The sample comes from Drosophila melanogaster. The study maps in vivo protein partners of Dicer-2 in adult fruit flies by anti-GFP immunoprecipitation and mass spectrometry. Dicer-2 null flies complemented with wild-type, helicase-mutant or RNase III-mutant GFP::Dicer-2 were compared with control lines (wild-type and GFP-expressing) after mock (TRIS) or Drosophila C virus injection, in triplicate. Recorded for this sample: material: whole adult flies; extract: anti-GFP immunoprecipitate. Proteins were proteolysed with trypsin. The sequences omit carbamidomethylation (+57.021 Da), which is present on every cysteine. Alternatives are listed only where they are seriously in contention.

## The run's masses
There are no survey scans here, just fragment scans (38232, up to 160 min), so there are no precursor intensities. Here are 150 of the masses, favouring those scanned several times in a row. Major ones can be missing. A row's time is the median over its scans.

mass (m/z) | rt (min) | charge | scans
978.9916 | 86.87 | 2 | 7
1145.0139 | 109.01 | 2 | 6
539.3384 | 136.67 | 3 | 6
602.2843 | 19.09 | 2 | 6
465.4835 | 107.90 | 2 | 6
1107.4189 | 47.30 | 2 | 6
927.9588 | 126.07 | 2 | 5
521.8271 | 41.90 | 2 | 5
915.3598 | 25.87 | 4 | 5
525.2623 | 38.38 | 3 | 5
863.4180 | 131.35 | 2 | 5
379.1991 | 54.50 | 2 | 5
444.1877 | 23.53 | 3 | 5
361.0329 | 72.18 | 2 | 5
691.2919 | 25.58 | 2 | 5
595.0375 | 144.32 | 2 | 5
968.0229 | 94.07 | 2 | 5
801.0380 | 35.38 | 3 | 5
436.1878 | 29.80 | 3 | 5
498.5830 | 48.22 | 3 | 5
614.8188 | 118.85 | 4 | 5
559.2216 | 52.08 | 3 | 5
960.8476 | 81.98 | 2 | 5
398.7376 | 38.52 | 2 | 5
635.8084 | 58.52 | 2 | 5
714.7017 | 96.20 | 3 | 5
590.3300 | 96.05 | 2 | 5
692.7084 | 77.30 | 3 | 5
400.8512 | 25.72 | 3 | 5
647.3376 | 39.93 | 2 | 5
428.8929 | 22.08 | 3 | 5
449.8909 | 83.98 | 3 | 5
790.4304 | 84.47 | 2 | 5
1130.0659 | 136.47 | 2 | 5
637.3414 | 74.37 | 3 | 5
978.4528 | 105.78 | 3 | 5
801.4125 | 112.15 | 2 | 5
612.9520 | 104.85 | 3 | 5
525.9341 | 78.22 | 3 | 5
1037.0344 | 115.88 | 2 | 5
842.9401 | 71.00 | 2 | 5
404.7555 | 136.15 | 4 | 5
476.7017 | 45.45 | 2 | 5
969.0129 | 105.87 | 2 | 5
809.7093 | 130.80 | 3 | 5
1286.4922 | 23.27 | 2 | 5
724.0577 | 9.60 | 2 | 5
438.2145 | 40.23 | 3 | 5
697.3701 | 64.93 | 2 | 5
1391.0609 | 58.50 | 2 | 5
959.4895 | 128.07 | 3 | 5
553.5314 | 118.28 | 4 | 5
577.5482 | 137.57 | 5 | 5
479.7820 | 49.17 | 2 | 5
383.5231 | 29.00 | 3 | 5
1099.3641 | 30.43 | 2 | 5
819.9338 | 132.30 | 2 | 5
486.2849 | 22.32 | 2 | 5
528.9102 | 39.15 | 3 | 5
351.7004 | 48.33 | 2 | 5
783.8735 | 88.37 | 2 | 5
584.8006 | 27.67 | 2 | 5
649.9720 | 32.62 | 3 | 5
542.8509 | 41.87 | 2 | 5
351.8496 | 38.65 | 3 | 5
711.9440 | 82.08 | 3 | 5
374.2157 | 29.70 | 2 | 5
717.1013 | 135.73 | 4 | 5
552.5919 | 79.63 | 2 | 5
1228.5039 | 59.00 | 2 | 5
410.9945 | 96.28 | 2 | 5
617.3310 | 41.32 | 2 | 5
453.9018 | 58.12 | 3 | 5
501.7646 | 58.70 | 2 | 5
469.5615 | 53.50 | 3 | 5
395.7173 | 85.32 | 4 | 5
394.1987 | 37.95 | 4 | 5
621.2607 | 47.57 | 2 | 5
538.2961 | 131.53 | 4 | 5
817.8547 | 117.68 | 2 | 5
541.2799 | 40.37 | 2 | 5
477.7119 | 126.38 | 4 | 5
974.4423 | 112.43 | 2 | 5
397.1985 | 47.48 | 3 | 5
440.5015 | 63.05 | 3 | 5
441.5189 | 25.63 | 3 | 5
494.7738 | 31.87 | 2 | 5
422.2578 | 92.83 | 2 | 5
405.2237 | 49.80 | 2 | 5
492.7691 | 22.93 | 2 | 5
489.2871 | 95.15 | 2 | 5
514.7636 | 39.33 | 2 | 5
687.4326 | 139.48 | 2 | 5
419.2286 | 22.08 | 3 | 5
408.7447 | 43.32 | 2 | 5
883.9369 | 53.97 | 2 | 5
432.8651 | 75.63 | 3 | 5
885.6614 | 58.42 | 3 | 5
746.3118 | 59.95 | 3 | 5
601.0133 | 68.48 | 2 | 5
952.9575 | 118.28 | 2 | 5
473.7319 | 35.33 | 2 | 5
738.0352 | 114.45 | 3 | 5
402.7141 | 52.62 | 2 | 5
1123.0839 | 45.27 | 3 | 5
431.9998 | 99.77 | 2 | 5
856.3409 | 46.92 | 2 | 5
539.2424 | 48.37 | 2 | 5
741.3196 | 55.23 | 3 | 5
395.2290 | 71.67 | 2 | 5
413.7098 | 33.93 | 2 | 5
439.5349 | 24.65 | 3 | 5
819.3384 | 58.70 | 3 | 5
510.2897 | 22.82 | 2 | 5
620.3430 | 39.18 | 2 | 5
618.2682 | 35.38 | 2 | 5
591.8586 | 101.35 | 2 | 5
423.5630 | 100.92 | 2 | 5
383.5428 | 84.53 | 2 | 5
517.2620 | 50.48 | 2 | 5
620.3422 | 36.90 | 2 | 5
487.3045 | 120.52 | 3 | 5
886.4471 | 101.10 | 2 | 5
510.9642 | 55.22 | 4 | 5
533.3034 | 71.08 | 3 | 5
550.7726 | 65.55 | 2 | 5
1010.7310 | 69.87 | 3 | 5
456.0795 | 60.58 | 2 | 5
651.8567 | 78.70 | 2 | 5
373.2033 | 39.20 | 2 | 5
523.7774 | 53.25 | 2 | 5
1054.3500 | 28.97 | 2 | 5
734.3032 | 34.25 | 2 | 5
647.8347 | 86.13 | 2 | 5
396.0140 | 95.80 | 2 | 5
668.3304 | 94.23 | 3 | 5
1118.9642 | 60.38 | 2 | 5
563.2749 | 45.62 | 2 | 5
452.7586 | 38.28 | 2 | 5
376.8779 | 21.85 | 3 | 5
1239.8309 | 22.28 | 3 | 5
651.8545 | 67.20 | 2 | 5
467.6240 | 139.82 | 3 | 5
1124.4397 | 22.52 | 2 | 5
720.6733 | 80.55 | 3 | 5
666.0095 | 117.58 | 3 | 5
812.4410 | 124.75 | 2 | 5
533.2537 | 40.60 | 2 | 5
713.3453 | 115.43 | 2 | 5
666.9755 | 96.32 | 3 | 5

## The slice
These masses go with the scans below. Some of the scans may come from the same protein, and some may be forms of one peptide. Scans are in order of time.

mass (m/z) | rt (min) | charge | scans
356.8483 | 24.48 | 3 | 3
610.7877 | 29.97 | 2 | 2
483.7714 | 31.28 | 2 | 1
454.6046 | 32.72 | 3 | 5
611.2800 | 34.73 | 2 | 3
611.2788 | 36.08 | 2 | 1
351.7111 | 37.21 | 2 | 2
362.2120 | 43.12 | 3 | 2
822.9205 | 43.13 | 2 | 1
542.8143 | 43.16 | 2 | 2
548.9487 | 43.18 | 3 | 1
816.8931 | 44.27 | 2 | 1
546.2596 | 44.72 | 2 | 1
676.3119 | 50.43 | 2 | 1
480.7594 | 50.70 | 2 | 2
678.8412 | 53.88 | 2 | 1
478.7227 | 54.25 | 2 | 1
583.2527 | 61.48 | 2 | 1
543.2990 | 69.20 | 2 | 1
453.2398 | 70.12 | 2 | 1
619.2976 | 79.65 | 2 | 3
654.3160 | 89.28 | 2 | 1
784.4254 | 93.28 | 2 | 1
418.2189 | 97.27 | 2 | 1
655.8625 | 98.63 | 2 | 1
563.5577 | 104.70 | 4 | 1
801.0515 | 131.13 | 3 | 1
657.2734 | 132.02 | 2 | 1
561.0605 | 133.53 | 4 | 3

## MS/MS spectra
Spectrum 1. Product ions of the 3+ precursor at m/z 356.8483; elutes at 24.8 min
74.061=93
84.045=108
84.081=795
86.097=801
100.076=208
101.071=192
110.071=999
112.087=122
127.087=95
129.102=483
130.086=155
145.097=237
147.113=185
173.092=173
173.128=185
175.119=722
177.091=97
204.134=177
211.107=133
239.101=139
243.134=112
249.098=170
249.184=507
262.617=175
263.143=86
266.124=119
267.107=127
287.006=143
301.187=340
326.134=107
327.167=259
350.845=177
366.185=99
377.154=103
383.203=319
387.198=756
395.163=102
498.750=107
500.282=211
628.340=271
Possible identities: none found

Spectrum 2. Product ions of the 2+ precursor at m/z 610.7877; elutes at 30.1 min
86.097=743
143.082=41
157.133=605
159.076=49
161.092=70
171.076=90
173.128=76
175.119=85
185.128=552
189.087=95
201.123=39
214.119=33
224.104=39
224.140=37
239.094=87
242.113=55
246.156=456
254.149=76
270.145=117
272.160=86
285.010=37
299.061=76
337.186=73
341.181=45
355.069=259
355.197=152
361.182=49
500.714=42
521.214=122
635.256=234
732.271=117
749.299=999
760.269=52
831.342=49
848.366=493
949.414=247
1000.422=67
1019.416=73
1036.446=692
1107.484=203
Possible identities:
#1 LASTVNNCDAR (0.99)
Fragment ions:
86.097  immonium L/I
157.133  a2
159.076  internal AS
161.092  internal ST-CO
171.076  internal ST-H2O
173.128  internal TV-CO
175.119  y1
185.128  b2
189.087  internal ST
201.123  internal TV
214.119  internal VN
246.156  y2
254.149  b3-H2O
272.160  b3
355.197  b4-H2O
361.182  y3
521.214  y4
635.256  y5
732.271  y6-NH3
749.299  y6
831.342  y7-NH3
848.366  y7
949.414  y8
1019.416  y9-NH3
1036.446  y9
1107.484  y10

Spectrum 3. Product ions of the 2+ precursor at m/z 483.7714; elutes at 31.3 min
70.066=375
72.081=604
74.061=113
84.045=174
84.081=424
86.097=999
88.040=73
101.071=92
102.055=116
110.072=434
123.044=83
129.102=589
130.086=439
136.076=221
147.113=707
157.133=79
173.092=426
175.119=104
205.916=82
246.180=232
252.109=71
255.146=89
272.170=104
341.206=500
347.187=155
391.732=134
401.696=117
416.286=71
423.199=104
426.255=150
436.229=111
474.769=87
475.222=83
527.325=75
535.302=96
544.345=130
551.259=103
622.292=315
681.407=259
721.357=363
Possible identities:
#1 DGIHQAVVK (0.99)
Fragment ions:
72.081  immonium V
84.045  immonium Q-NH3
84.081  immonium K-NH3
86.097  immonium L/I
88.040  a1
101.071  immonium Q
110.072  immonium H
129.102  y1-H2O
130.086  y1-NH3
147.113  y1
246.180  y2
341.206  y6++
416.286  y4
423.199  b4
426.255  y8++
436.229  internal GIHQ
474.769  parent-H2O++
527.325  y5-NH3
544.345  y5
551.259  b5
622.292  b6
681.407  y6
721.357  b7

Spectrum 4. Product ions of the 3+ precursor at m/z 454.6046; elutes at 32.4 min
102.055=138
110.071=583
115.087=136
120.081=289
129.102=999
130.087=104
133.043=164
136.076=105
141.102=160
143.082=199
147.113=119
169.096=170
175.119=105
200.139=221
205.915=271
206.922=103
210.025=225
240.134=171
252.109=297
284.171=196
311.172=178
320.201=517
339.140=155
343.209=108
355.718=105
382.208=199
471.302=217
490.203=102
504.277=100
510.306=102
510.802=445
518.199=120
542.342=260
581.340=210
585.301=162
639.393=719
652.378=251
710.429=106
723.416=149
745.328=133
Possible identities:
#1 AAAKPAAAAPAKAPR (0.99)
Fragment ions:
115.087  a2
143.082  b2
175.119  y1
240.134  internal PAA
311.172  internal PAAA
320.201  y6++
343.209  y3
355.718  y7++
382.208  internal PAAAA
471.302  y4
510.306  b6
510.802  y11++
542.342  y5
581.340  b7
639.393  y6
652.378  b8
710.429  y7
723.416  b9

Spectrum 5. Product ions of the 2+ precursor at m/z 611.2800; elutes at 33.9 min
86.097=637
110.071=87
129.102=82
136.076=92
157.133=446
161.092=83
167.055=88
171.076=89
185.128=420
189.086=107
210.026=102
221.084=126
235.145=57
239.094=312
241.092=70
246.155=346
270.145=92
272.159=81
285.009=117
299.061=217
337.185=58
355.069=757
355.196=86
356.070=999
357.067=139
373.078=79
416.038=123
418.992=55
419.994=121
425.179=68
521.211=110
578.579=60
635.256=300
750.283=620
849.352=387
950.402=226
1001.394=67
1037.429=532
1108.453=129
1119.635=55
Compared with scan 2, this peptide measures about 0.98 Da heavier. The peaks in common include that scan's b2, b3, y2, y4 and y5. Moved by the same mass: that scan's y6 to 750.283, y7 to 849.352, y8 to 950.402, y9 to 1037.429.
Possible identities:
#1 LASTVN(+0.98)NCDAR (0.98)
Fragment ions:
86.097  immonium L/I
157.133  a2
161.092  internal ST-CO
171.076  internal ST-H2O
185.128  b2
189.086  internal ST
246.155  y2
272.159  b3
355.196  b4-H2O
425.179  y7++
521.211  y4
635.256  y5
750.283  y6
849.352  y7
950.402  y8
1037.429  y9

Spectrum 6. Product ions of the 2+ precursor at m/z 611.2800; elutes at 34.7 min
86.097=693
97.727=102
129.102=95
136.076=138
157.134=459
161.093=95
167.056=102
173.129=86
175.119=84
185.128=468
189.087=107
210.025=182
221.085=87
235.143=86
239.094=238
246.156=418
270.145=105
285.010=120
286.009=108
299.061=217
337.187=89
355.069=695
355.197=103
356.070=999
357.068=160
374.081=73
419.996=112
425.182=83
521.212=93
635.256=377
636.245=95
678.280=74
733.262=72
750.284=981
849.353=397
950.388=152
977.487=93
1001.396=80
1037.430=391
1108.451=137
Same precursor as scan 5. The peaks in common include that scan's b2, y2, y4, y5, y6, y7, y7++ and y9.
Possible identities:
#1 LASTVN(+0.98)NCDAR (0.90)
#2 LASTVNN(+0.98)CDAR (0.10)
Fragment ions (top candidate):
86.097  immonium L/I
157.134  a2
161.093  internal ST-CO
175.119  y1
185.128  b2
189.087  internal ST
246.156  y2
355.197  b4-H2O
425.182  y7++
521.212  y4
635.256  y5
733.262  y6-NH3
750.284  y6
849.353  y7
1037.430  y9

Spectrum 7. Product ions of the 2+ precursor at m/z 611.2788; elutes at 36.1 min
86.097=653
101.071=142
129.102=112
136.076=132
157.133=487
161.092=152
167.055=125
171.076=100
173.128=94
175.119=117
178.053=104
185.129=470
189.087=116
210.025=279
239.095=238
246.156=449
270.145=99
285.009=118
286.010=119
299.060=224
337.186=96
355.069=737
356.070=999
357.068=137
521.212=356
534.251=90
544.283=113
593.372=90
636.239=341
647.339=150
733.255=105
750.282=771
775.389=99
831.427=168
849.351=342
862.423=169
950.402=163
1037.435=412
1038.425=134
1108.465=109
The same precursor as scan 5, but 2 min later. A modification may sit on another residue here, which would move the fragments between the two sites. The peaks in common include that scan's b2, y2, y4, y6, y7, y8 and y9.
Possible identities:
#1 LASTVNN(+0.98)CDAR (0.99)
Fragment ions:
86.097  immonium L/I
157.133  a2
161.092  internal ST-CO
171.076  internal ST-H2O
175.119  y1
185.129  b2
189.087  internal ST
246.156  y2
521.212  y4
636.239  y5
733.255  y6-NH3
750.282  y6
849.351  y7
950.402  y8
1037.435  y9
1108.465  y10

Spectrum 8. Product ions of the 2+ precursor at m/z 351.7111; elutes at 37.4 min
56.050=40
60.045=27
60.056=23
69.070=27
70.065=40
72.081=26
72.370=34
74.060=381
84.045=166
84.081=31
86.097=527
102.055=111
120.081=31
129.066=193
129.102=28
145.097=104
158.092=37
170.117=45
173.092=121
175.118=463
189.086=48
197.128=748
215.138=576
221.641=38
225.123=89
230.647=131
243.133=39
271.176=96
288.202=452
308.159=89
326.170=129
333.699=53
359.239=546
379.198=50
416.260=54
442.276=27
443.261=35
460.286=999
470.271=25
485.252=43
Possible identities: not identified

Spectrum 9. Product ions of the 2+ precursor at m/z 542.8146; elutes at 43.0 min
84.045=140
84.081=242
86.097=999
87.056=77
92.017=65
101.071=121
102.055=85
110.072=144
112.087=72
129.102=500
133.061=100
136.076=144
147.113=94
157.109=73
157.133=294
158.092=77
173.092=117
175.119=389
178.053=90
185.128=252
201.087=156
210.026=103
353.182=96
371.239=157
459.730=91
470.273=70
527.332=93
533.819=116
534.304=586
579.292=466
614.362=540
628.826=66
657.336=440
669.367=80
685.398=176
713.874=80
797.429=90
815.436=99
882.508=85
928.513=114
Possible identities:
#1 RLAEAQQLR (0.99)
Fragment ions:
84.045  immonium E-H2O
86.097  immonium L/I
101.071  immonium Q
102.055  immonium E
112.087  immonium R-NH3
157.109  y1-H2O
158.092  y1-NH3
175.119  y1
470.273  b4
534.304  parent-NH3++
669.367  b6
797.429  b7
815.436  y7
928.513  y8

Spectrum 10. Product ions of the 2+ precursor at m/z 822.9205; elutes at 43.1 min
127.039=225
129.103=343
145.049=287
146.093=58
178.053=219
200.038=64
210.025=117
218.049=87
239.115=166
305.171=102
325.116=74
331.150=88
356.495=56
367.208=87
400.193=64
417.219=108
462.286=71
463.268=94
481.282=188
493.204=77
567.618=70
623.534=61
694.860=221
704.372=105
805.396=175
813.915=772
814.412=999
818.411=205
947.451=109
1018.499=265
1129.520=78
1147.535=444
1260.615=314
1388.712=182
Possible identities:
#1 QQKLEAENSSLNQR (0.99)
Fragment ions:
239.115  b2-H2O
367.208  b3-H2O
400.193  y3-NH3
417.219  y3
481.282  b4-NH3
694.860  y12++
704.372  y6
813.915  parent-H2O++
814.412  parent-NH3++
818.411  y7
947.451  y8
1018.499  y9
1129.520  y10-H2O
1147.535  y10
1260.615  y11
1388.712  y12

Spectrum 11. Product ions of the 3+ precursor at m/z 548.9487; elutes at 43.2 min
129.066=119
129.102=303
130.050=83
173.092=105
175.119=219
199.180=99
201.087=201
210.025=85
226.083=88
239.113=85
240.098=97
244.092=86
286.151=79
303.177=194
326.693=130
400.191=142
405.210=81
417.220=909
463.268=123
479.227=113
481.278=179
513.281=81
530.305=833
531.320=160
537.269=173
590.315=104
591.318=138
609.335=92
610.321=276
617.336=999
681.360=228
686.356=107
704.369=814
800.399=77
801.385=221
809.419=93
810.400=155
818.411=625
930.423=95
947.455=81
The same neutral mass as scan 10, at another charge and at about the same time. The peaks in common include that scan's y3, y6, y7 and y8.
Possible identities:
#1 QQKLEAENSSLNQR (0.99)
Fragment ions:
173.092  internal EA-CO
175.119  y1
201.087  internal EA
226.083  internal EN-H2O
239.113  b2-H2O
240.098  b2-NH3
244.092  internal EN
286.151  y2-NH3
303.177  y2
400.191  y3-NH3
405.210  b7-H2O++
417.220  y3
481.278  b4-NH3
513.281  y4-NH3
530.305  y4
609.335  b5-H2O
610.321  b5-NH3
617.336  y5
681.360  b6-NH3
686.356  y6-H2O
704.369  y6
800.399  y7-H2O
801.385  y7-NH3
809.419  b7-H2O
810.400  b7-NH3
818.411  y7
930.423  y8-NH3
947.455  y8

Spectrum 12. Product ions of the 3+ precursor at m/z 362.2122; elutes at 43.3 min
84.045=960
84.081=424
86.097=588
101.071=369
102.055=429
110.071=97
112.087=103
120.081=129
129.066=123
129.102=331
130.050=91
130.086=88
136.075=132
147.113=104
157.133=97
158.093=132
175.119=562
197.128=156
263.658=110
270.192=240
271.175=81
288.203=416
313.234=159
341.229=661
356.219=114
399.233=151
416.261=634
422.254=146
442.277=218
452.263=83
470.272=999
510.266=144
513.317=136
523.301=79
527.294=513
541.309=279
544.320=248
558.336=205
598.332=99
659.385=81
Possible identities:
#1 RLAEAQQLR (0.99)
Fragment ions:
84.045  immonium E-H2O
86.097  immonium L/I
101.071  immonium Q
102.055  immonium E
112.087  immonium R-NH3
158.093  y1-NH3
175.119  y1
270.192  b2
271.175  y2-NH3
288.203  y2
313.234  a3
341.229  b3
399.233  y3-NH3
416.261  y3
442.277  a4
452.263  b4-H2O
470.272  b4
513.317  a5
523.301  b5-H2O
527.294  y4-NH3
541.309  b5
544.320  y4
598.332  y5-NH3

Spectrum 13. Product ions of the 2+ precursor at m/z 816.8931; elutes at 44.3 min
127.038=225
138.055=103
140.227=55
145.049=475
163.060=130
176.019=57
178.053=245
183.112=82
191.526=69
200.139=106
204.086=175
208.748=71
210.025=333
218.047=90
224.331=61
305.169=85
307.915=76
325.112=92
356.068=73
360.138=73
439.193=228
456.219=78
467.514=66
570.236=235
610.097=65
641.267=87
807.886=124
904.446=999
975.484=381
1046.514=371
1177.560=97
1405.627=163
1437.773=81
Possible identities:
#1 QVNNMAAPSGTASTQR (0.90)
Fragment ions:
200.139  a2
439.193  b4-NH3
456.219  b4
570.236  b5-NH3
641.267  b6-NH3
807.886  parent-H2O++
904.446  y9
975.484  y10
1046.514  y11
1177.560  y12

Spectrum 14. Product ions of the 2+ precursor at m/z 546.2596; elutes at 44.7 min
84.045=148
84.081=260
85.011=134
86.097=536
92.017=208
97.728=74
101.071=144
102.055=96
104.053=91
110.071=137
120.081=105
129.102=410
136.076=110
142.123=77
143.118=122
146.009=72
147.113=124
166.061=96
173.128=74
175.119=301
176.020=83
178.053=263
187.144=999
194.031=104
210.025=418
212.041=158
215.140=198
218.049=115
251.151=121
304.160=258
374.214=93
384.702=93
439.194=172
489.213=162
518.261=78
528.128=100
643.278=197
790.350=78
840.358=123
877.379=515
Possible identities:
#1 TISFSHDER (0.99)
Fragment ions:
84.045  immonium E-H2O
86.097  immonium L/I
102.055  immonium E
110.071  immonium H
120.081  immonium F
175.119  y1
187.144  a2
215.140  b2
304.160  y2
439.194  y7++
518.261  b5-H2O
643.278  y5
790.350  y6
877.379  y7

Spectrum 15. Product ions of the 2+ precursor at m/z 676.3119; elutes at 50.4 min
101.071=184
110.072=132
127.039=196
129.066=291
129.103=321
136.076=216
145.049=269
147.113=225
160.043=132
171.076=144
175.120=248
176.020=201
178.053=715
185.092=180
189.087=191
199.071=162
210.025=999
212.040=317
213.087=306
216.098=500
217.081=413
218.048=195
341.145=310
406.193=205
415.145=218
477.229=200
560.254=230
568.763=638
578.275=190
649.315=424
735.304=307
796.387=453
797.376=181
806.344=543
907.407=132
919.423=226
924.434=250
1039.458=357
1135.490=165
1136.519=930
Possible identities:
#1 TNPDQFATASGDK (0.99)
Fragment ions:
101.071  immonium Q
129.103  y1-H2O
147.113  y1
199.071  b2-NH3
216.098  b2
341.145  internal PDQ
406.193  y4
477.229  y5
560.254  y11-NH3++
568.763  y11++
578.275  y6
649.315  y7
796.387  y8
907.407  y9-NH3
924.434  y9
1039.458  y10
1136.519  y11

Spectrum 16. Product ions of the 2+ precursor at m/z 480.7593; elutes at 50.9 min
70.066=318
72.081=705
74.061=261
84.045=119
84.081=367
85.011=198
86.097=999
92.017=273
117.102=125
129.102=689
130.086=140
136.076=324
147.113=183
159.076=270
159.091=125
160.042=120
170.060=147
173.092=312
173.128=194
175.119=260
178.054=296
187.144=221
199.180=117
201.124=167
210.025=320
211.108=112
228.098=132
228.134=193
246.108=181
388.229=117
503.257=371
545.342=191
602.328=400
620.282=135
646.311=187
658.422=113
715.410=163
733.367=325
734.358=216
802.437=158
Possible identities:
#1 TGSLVDVNR (0.99)
Fragment ions:
72.081  immonium V
74.061  a1
86.097  immonium L/I
159.076  b2
175.119  y1
228.098  b3-H2O
246.108  b3
388.229  y3
503.257  y4
602.328  y5
715.410  y6
802.437  y7

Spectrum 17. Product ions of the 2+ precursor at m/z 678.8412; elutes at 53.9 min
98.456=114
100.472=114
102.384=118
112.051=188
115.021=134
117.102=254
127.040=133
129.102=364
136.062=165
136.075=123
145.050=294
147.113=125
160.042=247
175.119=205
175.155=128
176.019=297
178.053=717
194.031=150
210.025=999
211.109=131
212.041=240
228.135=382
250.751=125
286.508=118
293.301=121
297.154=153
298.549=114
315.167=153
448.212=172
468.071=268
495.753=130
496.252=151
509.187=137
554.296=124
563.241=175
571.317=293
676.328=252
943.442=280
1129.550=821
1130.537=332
Possible identities:
#1 VQSVDEQPGEIR (0.85)
Fragment ions:
175.119  y1
211.109  b2-NH3
228.135  b2
297.154  b3-H2O
315.167  b3
554.296  y5-NH3
571.317  y5
943.442  y8
1129.550  y10

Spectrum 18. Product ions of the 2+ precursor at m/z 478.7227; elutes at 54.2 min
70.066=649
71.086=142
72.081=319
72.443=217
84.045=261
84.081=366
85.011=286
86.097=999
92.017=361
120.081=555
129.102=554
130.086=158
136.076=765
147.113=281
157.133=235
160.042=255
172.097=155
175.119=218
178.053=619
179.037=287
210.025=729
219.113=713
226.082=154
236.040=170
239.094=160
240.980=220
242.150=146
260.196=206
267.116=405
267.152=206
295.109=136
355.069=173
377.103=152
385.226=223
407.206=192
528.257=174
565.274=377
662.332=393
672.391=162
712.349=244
Possible identities:
#1 YMATDDLK (0.90)
Fragment ions:
84.081  immonium K-NH3
86.097  immonium L/I
129.102  y1-H2O
130.086  y1-NH3
136.076  immonium Y
147.113  y1
260.196  y2
267.116  a2
295.109  b2
662.332  y6

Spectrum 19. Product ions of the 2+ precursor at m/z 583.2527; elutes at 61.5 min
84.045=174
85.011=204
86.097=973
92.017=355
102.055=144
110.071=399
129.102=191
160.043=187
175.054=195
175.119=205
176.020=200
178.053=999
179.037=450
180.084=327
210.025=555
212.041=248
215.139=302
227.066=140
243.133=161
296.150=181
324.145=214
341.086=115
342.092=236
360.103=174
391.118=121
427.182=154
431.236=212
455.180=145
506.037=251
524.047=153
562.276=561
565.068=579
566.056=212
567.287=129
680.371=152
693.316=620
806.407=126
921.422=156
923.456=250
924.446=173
Possible identities:
#1 EDDLMMQQR (0.99)
Fragment ions:
84.045  immonium E-H2O
86.097  immonium L/I
102.055  a1
175.119  y1
227.066  b2-H2O
342.092  b3-H2O
360.103  b3
431.236  y3
455.180  b4-H2O
562.276  y4
693.316  y5
806.407  y6
921.422  y7

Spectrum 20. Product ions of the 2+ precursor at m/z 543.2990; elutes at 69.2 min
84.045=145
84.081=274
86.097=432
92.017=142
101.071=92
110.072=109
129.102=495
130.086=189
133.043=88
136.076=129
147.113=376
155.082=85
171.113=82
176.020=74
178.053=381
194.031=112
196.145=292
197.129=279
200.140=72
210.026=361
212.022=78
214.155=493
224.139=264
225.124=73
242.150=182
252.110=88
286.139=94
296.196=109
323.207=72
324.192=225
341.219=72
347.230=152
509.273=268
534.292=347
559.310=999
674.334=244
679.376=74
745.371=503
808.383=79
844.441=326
Possible identities:
#1 QLVADPDSLK (0.90)
Fragment ions:
84.045  immonium Q-NH3
84.081  immonium K-NH3
86.097  immonium L/I
101.071  a1
129.102  y1-H2O
130.086  y1-NH3
147.113  y1
171.113  internal VA
214.155  a2
224.139  b2-H2O
225.124  b2-NH3
242.150  b2
286.139  internal VAD
323.207  b3-H2O
324.192  b3-NH3
341.219  b3
347.230  y3
509.273  b5-H2O
534.292  parent-H2O++
559.310  y5
674.334  y6
745.371  y7
808.383  b8-H2O
844.441  y8

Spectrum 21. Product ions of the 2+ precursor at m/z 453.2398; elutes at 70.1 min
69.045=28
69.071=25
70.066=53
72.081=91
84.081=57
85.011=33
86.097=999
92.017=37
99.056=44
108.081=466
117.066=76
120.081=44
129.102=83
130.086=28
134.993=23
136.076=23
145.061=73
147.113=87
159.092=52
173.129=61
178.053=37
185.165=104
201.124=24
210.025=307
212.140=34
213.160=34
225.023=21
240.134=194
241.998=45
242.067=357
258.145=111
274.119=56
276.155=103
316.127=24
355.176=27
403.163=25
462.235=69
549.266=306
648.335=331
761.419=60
Possible identities:
#1 GSIVSWEK (0.99)
Fragment ions:
72.081  immonium V
84.081  immonium K-NH3
86.097  immonium L/I
117.066  a2
129.102  y1-H2O
130.086  y1-NH3
145.061  b2
147.113  y1
159.092  immonium W
173.129  internal SI-CO
185.165  internal IV-CO
201.124  internal SI
213.160  internal IV
240.134  b3-H2O
258.145  b3
274.119  internal SW
276.155  y2
316.127  internal WE
403.163  internal SWE
462.235  y3
549.266  y4
648.335  y5
761.419  y6

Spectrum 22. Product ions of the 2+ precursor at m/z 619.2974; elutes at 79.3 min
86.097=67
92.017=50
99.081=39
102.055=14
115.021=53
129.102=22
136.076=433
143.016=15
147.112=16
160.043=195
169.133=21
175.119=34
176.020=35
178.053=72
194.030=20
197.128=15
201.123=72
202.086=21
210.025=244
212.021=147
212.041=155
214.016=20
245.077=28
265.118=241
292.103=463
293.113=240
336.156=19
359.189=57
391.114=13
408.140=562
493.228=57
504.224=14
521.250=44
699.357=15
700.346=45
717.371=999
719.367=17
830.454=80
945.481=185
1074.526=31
Possible identities:
#1 YEDIPVTNMR (0.99)
Fragment ions:
86.097  immonium L/I
102.055  immonium E
136.076  immonium Y
169.133  internal PV-CO
175.119  y1
197.128  internal PV
201.123  internal VT
245.077  internal ED
265.118  a2
293.113  b2
359.189  y6++
408.140  b3
504.224  y4-NH3
521.250  y4
699.357  y6-H2O
700.346  y6-NH3
717.371  y6
830.454  y7
945.481  y8
1074.526  y9

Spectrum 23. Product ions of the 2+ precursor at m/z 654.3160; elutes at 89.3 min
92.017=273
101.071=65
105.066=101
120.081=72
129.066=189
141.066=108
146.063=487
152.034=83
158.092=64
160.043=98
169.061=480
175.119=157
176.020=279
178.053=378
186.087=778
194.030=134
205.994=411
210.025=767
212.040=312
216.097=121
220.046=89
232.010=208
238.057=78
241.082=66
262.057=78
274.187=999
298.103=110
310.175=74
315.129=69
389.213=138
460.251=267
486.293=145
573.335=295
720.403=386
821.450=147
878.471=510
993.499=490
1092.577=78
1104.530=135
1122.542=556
Possible identities:
#1 GQEDGTFLADVR (0.99)
Fragment ions:
101.071  immonium Q
120.081  immonium F
158.092  a2
169.061  b2-NH3
175.119  y1
186.087  b2
274.187  y2
298.103  b3-NH3
315.129  b3
389.213  y3
460.251  y4
573.335  y5
720.403  y6
821.450  y7
878.471  y8
993.499  y9
1104.530  y10-H2O
1122.542  y10

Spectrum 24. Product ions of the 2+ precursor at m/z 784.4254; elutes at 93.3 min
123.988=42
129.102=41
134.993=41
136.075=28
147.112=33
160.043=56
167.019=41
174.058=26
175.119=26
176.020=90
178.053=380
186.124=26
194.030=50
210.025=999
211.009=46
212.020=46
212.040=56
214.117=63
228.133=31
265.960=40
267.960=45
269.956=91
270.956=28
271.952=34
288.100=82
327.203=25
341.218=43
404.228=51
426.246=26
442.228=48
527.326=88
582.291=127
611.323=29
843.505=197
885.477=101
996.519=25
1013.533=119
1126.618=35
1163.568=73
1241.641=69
Possible identities:
#1 GGVIDIQTGAEPGVVR (0.90)
Fragment ions:
175.119  y1
186.124  a3
214.117  b3
327.203  b4
442.228  b5
527.326  y5
885.477  y9
996.519  y10-NH3
1013.533  y10
1126.618  y11
1241.641  y12

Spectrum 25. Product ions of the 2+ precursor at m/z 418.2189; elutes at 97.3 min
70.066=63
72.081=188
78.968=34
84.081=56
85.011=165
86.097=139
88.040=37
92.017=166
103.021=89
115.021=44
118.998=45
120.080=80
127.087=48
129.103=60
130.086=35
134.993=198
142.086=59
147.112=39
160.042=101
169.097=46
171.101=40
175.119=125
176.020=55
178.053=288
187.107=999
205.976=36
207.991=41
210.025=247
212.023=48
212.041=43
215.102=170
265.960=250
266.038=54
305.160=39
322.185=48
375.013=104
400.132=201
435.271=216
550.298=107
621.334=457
Possible identities:
#1 DVADIFR (0.99)
Fragment ions:
72.081  immonium V
86.097  immonium L/I
88.040  a1
120.080  immonium F
175.119  y1
187.107  a2
215.102  b2
305.160  y2-NH3
322.185  y2
435.271  y3
550.298  y4
621.334  y5

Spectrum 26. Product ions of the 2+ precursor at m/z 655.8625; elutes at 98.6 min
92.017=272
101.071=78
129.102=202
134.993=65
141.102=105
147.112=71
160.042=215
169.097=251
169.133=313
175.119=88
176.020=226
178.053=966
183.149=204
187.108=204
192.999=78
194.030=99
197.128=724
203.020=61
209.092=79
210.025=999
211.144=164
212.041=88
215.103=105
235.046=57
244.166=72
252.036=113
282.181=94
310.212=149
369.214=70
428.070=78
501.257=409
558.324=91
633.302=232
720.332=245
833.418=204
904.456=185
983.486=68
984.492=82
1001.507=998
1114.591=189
Possible identities:
#1 VPLPALSPTMER (0.99)
Fragment ions:
141.102  internal PA-CO
169.097  internal PA
169.133  a2
175.119  y1
183.149  internal PL-CO
197.128  b2
211.144  internal PL
282.181  internal LPA
310.212  b3
369.214  internal PALS
501.257  y9++
633.302  y5
720.332  y6
833.418  y7
904.456  y8
1001.507  y9
1114.591  y10

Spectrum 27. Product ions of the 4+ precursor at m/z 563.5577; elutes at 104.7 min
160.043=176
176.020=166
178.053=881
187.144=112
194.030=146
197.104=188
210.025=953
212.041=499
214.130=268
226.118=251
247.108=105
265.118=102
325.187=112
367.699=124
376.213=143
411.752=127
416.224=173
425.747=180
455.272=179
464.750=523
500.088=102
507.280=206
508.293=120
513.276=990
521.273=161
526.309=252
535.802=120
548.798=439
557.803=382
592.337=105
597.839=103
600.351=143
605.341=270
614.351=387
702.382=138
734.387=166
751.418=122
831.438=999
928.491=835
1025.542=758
Possible identities: unknown

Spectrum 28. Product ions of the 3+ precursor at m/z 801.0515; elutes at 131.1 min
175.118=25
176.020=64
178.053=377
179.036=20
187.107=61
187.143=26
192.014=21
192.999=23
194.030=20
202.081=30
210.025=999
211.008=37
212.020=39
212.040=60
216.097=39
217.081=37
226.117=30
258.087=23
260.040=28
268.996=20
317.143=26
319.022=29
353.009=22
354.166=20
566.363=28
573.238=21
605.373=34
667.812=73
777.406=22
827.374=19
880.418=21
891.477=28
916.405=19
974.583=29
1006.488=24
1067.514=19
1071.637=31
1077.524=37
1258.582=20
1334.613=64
Possible identities:
#1 SQTPQYFLTPCADNGDFAVLR with an M+1 precursor (0.90)
Fragment ions:
175.118  y1
216.097  b2
317.143  b3
605.373  y5
667.812  y12++
891.477  y8
1006.488  y9
1077.524  y10
1334.613  y12

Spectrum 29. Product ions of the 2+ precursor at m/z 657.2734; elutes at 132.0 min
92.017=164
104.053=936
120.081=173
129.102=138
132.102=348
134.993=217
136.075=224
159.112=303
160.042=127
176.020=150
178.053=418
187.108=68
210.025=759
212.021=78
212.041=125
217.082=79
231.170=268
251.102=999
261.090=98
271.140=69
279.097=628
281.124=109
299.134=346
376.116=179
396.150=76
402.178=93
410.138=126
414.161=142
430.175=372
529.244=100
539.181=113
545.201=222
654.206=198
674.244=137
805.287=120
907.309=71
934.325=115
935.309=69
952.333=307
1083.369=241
Possible identities:
#1 DYMEDPSNMVL (0.99)
Fragment ions:
104.053  immonium M
132.102  y1
136.075  immonium Y
231.170  y2
251.102  a2
261.090  b2-H2O
279.097  b2
281.124  internal PSN-H2O
299.134  internal PSN
376.116  internal MED
410.138  b3
414.161  internal DPSN
430.175  internal PSNM
529.244  internal PSNMV
539.181  b4
654.206  b5
934.325  b8-H2O
935.309  b8-NH3
952.333  b8
1083.369  b9

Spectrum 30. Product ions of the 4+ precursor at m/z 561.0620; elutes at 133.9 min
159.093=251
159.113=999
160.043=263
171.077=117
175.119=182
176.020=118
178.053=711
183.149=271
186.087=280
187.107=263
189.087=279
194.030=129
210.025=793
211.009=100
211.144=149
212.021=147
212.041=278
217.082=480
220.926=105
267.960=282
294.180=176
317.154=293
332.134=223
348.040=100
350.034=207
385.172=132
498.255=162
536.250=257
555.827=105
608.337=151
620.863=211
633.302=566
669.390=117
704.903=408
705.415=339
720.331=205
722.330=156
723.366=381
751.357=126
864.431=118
Relative to scan 26, this peptide measures about 930.51 Da heavier. The peaks in common include scan 26's y1, y5 and y6.
Possible identities:
#1 ANLPEHIRVPLPALSPTMER (0.90)
Fragment ions:
175.119  y1
186.087  b2
317.154  y5++
536.250  y4
620.863  b11++
633.302  y5
669.390  b12++
704.903  b13++
720.331  y6

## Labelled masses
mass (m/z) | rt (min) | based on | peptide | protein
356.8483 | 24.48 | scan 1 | not assigned | -
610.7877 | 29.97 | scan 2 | LASTVNNCDAR | MIP26169p (E0R953)
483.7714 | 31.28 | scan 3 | DGIHQAVVK | cactin
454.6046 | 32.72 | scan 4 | AAAKPAAAAPAKAPR | Dlat
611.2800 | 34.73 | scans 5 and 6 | LASTVN(+0.98)NCDAR | MIP26169p (E0R953)
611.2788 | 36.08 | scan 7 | LASTVNN(+0.98)CDAR | MIP26169p (E0R953)
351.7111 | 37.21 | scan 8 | not assigned | -
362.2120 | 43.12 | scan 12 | RLAEAQQLR | Dlat
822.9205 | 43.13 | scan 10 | QQKLEAENSSLNQR | cactin
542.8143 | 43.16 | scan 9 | RLAEAQQLR | Dlat
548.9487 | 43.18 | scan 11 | QQKLEAENSSLNQR | cactin
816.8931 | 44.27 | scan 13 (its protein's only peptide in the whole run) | QVNNMAAPSGTASTQR | stnB (rests on one peptide)
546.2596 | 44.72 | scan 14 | TISFSHDER | tex
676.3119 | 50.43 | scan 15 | TNPDQFATASGDK | tex
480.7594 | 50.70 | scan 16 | TGSLVDVNR | mago
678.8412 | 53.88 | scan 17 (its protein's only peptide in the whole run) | VQSVDEQPGEIR | mRpS34 (rests on one peptide)
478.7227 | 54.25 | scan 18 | YMATDDLK | Ank
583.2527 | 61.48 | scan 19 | EDDLMMQQR | cactin
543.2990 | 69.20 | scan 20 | QLVADPDSLK | Dlat
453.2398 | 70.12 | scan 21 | GSIVSWEK | Dlat
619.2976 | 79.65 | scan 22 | YEDIPVTNMR | Dlat
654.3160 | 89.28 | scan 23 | GQEDGTFLADVR | MIP26169p (E0R953)
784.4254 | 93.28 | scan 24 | GGVIDIQTGAEPGVVR | Myo61F
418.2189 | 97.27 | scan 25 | DVADIFR | cactin
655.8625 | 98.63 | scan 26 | VPLPALSPTMER | Dlat
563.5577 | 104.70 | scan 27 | not assigned | -
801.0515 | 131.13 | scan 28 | SQTPQYFLTPCADNGDFAVLR with an M+1 precursor | cactin
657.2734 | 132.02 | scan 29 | DYMEDPSNMVL | Dlat
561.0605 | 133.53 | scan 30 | ANLPEHIRVPLPALSPTMER | Dlat

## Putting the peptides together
- Scans 2, 5, 6, 7 and 23: 2 peptides of MIP26169p (CG34324-RA, E0R953). These scans cover residues 211-222 and 255-265 of its 267 residues.
- Scans 3, 10, 11, 19, 25 and 28: 5 peptides of Splicing factor Cactin (cactin, Q9VR99). These scans cover residues 235-243, 354-367, 369-384 and 651-671 of its 720 residues.
- Scans 4, 9, 12, 20, 21, 22, 26, 29 and 30: 8 peptides of dihydrolipoyllysine-residue acetyltransferase (Dlat, Q9VM14). These scans cover residues 75-102, 233-241, 263-277, 283-292, 460-469 and 502-512 of its 512 residues.
- Scans 14 and 15: 2 peptides of GM21396p (tex, Q8MSF3). These scans cover residues 83-95 and 244-252 of its 320 residues.